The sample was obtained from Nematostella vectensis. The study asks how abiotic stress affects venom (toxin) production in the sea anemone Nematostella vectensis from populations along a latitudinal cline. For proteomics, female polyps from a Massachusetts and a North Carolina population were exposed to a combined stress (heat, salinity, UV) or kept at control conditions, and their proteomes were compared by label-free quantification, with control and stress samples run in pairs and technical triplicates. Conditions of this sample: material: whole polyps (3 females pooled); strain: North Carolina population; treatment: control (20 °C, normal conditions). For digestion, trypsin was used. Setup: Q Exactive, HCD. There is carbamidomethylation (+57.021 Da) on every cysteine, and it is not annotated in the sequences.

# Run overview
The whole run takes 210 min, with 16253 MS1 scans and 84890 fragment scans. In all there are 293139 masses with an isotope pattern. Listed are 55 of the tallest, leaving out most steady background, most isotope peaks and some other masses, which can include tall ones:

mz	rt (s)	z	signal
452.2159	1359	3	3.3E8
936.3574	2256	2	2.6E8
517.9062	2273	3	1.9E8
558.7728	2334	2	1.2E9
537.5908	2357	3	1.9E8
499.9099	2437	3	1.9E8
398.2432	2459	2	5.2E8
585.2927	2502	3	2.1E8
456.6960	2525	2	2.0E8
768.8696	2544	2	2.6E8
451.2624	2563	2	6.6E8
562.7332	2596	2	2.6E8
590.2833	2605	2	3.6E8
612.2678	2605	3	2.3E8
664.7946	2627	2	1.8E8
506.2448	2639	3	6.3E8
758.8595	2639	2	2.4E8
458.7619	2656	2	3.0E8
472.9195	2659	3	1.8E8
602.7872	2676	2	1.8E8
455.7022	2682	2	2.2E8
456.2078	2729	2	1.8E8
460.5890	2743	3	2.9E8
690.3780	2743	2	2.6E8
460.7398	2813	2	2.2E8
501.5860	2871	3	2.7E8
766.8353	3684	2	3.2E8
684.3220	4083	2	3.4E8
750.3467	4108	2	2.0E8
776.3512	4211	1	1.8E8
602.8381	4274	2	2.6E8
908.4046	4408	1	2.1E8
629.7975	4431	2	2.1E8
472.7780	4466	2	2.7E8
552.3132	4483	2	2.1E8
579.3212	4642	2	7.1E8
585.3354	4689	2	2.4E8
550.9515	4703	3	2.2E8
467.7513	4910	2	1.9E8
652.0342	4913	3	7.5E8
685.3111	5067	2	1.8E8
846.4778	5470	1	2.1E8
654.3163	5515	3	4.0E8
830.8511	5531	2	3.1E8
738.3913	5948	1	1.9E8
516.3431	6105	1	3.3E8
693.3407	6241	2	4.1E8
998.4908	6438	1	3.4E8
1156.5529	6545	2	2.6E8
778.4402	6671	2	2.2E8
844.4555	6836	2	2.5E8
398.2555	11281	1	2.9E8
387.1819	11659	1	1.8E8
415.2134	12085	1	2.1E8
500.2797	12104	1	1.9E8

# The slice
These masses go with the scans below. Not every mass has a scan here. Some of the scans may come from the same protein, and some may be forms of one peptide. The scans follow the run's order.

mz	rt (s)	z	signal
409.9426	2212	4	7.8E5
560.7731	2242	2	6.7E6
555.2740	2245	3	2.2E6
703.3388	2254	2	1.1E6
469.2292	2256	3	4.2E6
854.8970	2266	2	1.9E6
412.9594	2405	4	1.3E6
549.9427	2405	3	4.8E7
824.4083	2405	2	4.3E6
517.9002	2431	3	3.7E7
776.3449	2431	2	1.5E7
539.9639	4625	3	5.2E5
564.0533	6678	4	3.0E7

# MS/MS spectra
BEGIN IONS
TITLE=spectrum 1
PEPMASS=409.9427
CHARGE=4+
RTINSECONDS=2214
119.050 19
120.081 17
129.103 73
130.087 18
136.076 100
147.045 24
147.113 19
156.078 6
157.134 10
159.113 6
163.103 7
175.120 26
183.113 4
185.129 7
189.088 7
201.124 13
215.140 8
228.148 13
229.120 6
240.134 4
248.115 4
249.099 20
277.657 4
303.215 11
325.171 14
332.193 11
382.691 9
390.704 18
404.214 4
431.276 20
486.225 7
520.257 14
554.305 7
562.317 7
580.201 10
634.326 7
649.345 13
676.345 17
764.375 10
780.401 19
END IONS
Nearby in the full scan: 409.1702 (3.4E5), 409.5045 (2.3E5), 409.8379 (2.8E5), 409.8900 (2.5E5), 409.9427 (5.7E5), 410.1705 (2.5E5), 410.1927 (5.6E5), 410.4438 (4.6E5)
Annotated peaks: 136.076: Y immonium, 175.120: y1, 303.215: y2, 382.691: y6++, 431.276: y3, 562.317: y4, 649.345: y5, 764.375: y6
Hits:
1. YQHESDLDSMQKR (confident)
From: Tropomyosin (NEMVEDRAFT_v1g109978, A7S9G3)

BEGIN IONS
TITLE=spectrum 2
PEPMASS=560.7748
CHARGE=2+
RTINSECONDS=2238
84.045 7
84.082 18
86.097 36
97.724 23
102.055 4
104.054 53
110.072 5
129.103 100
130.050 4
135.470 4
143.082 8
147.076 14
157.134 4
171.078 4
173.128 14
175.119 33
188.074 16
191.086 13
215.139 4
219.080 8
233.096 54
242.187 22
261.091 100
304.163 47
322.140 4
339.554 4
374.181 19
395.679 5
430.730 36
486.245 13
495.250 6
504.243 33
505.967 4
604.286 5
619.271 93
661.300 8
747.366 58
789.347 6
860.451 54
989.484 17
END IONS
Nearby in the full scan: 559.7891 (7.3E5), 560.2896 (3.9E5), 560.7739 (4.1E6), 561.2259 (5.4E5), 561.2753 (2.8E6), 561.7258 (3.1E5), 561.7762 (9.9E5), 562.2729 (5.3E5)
Annotated peaks: 84.045: E-H2O immonium, 84.082: K-NH3 immonium, 86.097: L/I immonium, 102.055: E immonium, 104.054: M immonium, 175.119: y1, 233.096: a2, 242.187: internal-LK, 261.091: b2, 304.163: y2, 430.730: y7++, 486.245: y8-H2O++, 495.250: y8++, 504.243: y4, 619.271: y5, 747.366: y6, 860.451: y7, 989.484: y8
Hits:
1. MELKDAEER (confident)
From: Tropomyosin (NEMVEDRAFT_v1g109978, A7S9G3)

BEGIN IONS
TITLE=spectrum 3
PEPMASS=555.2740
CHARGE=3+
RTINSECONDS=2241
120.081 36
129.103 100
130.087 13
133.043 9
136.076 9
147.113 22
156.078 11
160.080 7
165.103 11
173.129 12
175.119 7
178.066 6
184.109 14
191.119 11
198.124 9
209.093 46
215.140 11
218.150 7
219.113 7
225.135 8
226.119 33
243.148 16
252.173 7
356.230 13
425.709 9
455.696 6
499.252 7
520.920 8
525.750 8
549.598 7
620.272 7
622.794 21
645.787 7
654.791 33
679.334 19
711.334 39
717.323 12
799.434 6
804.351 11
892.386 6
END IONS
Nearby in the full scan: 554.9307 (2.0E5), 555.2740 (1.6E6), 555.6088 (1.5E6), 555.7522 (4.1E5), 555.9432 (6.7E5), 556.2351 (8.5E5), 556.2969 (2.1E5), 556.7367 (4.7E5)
Annotated peaks: 129.103: y1-H2O, 130.087: y1-NH3, 147.113: y1, 218.150: y2, 225.135: b2-H2O, 226.119: b2-NH3, 243.148: b2, 356.230: b3, 425.709: y7++, 525.750: y9++, 549.598: precursor-NH3+++, 622.794: y11-CH4SO++, 645.787: y11-H2O++, 654.791: y11++, 679.334: y12-CH4SO++, 711.334: y12++
Hits:
1. NKIEEAEEREAM(ox)AK (fairly confident)
From: Tropomyosin (NEMVEDRAFT_v1g109978, A7S9G3)

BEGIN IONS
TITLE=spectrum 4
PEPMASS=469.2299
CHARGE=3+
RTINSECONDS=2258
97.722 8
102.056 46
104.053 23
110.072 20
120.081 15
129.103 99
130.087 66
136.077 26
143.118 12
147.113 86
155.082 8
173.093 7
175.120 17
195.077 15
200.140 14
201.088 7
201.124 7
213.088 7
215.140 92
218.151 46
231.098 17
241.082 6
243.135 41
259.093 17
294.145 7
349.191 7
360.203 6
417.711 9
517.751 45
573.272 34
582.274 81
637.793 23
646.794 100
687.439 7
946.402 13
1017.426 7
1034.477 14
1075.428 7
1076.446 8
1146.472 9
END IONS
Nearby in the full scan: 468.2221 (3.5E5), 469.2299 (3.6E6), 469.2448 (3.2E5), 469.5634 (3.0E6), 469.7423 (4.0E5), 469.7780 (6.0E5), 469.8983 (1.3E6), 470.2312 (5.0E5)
Against scan 3, this peptide measures about 258.13 Da lighter. The peaks in common include that scan's y1 and y2. Moved by the same mass, divided by the ion's charge: scan 3's y12++ to 582.274 (y10++ here).
Annotated peaks: 102.056: E immonium, 104.053: M immonium, 129.103: y1-H2O, 130.087: y1-NH3, 147.113: y1, 173.093: internal-EA-CO, 200.140: y2-H2O, 201.088: internal-EA, 201.124: y2-NH3, 215.140: a2, 218.151: y2, 231.098: internal-EE-CO, 241.082: internal-EE-H2O, 243.135: b2, 259.093: internal-EE, 349.191: y3, 417.711: y7++, 517.751: y9++, 573.272: y10-H2O++, 582.274: y10++, 637.793: y11-H2O++, 646.794: y11++
Hits:
1. IEEAEEREAMAK (confident)
From: Tropomyosin (NEMVEDRAFT_v1g109978, A7S9G3)

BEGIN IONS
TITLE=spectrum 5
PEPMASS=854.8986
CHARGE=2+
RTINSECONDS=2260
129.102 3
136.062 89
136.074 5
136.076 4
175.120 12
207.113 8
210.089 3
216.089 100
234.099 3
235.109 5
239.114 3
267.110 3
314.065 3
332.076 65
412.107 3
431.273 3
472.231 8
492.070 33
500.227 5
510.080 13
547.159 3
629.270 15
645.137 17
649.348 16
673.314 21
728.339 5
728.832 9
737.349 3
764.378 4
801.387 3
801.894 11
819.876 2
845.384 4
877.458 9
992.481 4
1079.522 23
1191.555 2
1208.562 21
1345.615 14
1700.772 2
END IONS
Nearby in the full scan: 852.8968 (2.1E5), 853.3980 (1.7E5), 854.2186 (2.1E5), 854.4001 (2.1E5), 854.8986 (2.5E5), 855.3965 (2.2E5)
Annotated peaks: 136.076: Y immonium, 175.120: y1, 207.113: a2, 235.109: b2, 431.273: y3, 472.231: a4, 500.227: b4, 629.270: b5, 649.348: y5, 673.314: y11++, 728.339: y12-H2O++, 728.832: y12-NH3++, 737.349: y12++, 764.378: y6, 845.384: precursor-H2O++, 877.458: y7, 992.481: y8, 1079.522: y9, 1208.562: y10, 1345.615: y11
Hits:
1. AYQHESDLDSMQKR isolated at M+1 (confident)
From: Tropomyosin (NEMVEDRAFT_v1g109978, A7S9G3)

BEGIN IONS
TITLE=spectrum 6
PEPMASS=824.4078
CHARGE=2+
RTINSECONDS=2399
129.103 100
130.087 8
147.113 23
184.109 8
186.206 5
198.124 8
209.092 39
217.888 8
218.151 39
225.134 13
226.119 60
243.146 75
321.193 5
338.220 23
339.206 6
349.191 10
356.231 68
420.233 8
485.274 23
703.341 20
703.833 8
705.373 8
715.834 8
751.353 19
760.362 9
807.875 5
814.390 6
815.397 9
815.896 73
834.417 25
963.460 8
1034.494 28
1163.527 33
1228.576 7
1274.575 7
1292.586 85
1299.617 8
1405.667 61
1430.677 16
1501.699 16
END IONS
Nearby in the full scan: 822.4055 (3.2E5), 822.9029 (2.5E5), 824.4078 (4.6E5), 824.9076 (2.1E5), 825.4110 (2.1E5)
Against scan 3, this peptide measures about 16.00 Da lighter. Recurring here: scan 3's b2, b3, y1 and y2. Shifted by that mass, divided by the ion's charge: scan 3's y12++ to 703.341.
Annotated peaks: 129.103: y1-H2O, 130.087: y1-NH3, 147.113: y1, 218.151: y2, 225.134: b2-H2O, 226.119: b2-NH3, 243.146: b2, 338.220: b3-H2O, 339.206: b3-NH3, 349.191: y3, 356.231: b3, 420.233: y4, 485.274: b4, 703.341: y12++, 705.373: y6, 715.834: b12++, 751.353: b13++, 814.390: b7, 815.397: precursor-H2O++, 815.896: precursor-NH3++, 834.417: y7, 963.460: y8, 1034.494: y9, 1163.527: y10, 1228.576: b10, 1274.575: y11-H2O, 1292.586: y11, 1299.617: b11, 1405.667: y12, 1430.677: b12, 1501.699: b13
Hits:
1. NKIEEAEEREAMAK (confident)
From: Tropomyosin (NEMVEDRAFT_v1g109978, A7S9G3)

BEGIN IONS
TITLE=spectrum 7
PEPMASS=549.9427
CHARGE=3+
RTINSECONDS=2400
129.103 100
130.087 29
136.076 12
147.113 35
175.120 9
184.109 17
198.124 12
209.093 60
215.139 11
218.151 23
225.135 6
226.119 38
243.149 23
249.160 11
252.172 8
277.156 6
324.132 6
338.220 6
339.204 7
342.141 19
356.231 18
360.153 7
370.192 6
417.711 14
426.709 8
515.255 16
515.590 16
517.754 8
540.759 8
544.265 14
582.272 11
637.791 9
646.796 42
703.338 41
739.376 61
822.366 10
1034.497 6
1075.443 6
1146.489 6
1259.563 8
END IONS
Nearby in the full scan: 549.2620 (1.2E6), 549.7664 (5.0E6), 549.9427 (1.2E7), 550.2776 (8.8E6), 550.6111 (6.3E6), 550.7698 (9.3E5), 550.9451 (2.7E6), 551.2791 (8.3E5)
The same neutral mass as scan 6, in a different charge state and at about the same time. The peaks in common include scan 6's b2, b3, y1, y2, y9 and y12++.
Annotated peaks: 129.103: y1-H2O, 130.087: y1-NH3, 147.113: y1, 218.151: y2, 225.135: b2-H2O, 226.119: b2-NH3, 243.149: b2, 338.220: b3-H2O, 339.204: b3-NH3, 356.231: b3, 417.711: y7++, 517.754: y9++, 544.265: precursor-NH3+++, 582.272: y10++, 637.791: y11-H2O++, 646.796: y11++, 703.338: y12++, 1034.497: y9
Hits:
1. NKIEEAEEREAMAK (confident)
From: Tropomyosin (NEMVEDRAFT_v1g109978, A7S9G3)

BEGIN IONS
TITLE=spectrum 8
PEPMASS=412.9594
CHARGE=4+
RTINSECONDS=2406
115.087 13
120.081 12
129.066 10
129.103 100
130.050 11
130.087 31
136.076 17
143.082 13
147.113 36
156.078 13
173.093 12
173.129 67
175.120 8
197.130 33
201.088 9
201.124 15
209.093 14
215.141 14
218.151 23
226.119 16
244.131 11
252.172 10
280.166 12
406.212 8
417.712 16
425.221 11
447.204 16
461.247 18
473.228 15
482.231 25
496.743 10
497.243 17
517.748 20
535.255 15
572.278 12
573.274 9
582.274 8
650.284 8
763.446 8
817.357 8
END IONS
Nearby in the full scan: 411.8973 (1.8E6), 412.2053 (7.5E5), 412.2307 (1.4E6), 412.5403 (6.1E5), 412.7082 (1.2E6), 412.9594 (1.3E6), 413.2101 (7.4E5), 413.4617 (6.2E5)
Annotated peaks: 129.103: y1-H2O, 130.087: y1-NH3, 147.113: y1, 201.124: y2-NH3, 218.151: y2, 226.119: b2-NH3, 417.712: y7++, 473.228: y8-H2O++, 482.231: y8++, 517.748: y9++, 582.274: y10++
Hits:
1. NKIEEAEEREAMAK isolated at M+1 (fairly confident)
From: Tropomyosin (NEMVEDRAFT_v1g109978, A7S9G3)

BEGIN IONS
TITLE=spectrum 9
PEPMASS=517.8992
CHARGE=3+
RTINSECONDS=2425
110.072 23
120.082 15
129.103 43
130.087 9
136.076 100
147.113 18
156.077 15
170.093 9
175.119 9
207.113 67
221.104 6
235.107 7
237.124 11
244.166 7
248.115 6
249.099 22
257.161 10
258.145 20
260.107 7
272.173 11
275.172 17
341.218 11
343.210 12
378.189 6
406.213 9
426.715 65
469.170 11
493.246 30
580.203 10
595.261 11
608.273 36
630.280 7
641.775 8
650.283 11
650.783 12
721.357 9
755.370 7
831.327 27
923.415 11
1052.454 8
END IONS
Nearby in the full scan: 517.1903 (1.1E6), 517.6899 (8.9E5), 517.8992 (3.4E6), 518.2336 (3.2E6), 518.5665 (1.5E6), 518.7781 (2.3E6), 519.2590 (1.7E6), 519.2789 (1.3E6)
Annotated peaks: 110.072: H immonium, 129.103: y1-H2O, 130.087: y1-NH3, 136.076: Y immonium, 147.113: y1, 207.113: a2, 235.107: b2, 257.161: y2-H2O, 258.145: y2-NH3, 260.107: internal-MQ, 275.172: y2, 406.213: y3, 469.170: internal-HESD, 493.246: y4, 595.261: y10++, 608.273: y5, 650.283: y11-H2O++, 650.783: y11-NH3++, 721.357: y6, 831.327: b7, 923.415: y8, 1052.454: y9
Hits:
1. AYQHESDLDSMQK (confident)
From: Tropomyosin (NEMVEDRAFT_v1g109978, A7S9G3)

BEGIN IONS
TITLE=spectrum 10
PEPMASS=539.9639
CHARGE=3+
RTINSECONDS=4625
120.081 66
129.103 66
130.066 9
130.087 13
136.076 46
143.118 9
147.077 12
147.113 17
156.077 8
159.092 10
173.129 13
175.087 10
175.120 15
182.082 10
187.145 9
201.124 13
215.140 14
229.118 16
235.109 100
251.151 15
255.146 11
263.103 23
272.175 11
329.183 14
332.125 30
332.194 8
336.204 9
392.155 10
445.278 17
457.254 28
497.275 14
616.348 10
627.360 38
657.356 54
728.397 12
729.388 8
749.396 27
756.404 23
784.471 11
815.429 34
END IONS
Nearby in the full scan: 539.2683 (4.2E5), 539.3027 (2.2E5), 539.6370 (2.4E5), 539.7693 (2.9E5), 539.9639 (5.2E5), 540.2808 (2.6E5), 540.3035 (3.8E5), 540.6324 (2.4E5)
Annotated peaks: 175.120: y1, 255.146: y2-NH3, 272.175: y2, 336.204: b3, 457.254: y4, 627.360: y6, 749.396: b7, 756.404: y7
Hits:
1. VVHLGDQLEGINAPR (confident)
From: Exocyst complex component 5 (NEMVEDRAFT_v1g246570, A7SPG2)

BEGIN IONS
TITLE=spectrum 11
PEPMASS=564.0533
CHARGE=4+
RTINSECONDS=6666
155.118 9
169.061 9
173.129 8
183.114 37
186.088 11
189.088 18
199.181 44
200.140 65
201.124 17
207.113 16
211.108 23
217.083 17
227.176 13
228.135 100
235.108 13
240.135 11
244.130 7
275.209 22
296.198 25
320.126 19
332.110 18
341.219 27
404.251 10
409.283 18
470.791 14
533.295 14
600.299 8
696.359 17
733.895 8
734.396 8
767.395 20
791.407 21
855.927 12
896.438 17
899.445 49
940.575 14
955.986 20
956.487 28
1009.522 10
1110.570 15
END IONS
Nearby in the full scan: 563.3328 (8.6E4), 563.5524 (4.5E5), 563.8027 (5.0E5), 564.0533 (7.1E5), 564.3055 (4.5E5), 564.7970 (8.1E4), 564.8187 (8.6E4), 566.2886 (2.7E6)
Annotated peaks: 173.129: internal-LS-CO, 183.114: internal-LS-H2O, 189.088: internal-SE-CO, 199.181: internal-LL-CO, 200.140: a2, 201.124: internal-LS, 207.113: internal-AY-CO, 211.108: b2-NH3, 217.083: internal-SE, 227.176: internal-LL, 228.135: b2, 235.108: internal-AY, 244.130: internal-DK, 275.209: y2, 332.110: internal-SED, 341.219: b3, 404.251: y3, 533.295: y4, 696.359: y5, 733.895: y12++, 734.396: y12++ 13C, 767.395: y6, 791.407: y13++, 855.927: y14++, 896.438: y7, 899.445: y15++, 955.986: y16++, 956.487: y16++ 13C, 1009.522: y8, 1110.570: y9
Hits:
1. INLLSEDLDKTLEAYEEKK isolated at M+2 (confident)
From: Tropomyosin (NEMVEDRAFT_v1g109978, A7S9G3)

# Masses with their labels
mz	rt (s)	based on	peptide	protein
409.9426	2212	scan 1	YQHESDLDSMQKR	Tropomyosin (A7S9G3)
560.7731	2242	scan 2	MELKDAEER	Tropomyosin (A7S9G3)
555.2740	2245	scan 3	NKIEEAEEREAM(ox)AK	Tropomyosin (A7S9G3)
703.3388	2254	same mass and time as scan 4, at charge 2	IEEAEEREAMAK	Tropomyosin (A7S9G3)
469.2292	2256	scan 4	IEEAEEREAMAK	Tropomyosin (A7S9G3)
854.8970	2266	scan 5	AYQHESDLDSMQKR isolated at M+1	Tropomyosin (A7S9G3)
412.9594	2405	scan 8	NKIEEAEEREAMAK isolated at M+1	Tropomyosin (A7S9G3)
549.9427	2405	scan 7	NKIEEAEEREAMAK	Tropomyosin (A7S9G3)
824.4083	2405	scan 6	NKIEEAEEREAMAK	Tropomyosin (A7S9G3)
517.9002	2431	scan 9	AYQHESDLDSMQK	Tropomyosin (A7S9G3)
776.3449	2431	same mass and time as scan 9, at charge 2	AYQHESDLDSMQK	Tropomyosin (A7S9G3)
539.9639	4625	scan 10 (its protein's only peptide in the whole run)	VVHLGDQLEGINAPR	Exocyst complex component 5 (A7SPG2) (rests on one peptide)
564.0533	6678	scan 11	INLLSEDLDKTLEAYEEKK isolated at M+2	Tropomyosin (A7S9G3)

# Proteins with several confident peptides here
- Scans 1, 2, 3, 4, 5, 6, 7, 8, 9 and 11: 7 peptides of Tropomyosin (NEMVEDRAFT_v1g109978, A7S9G3). These scans cover residues 13-68 of its 244 residues.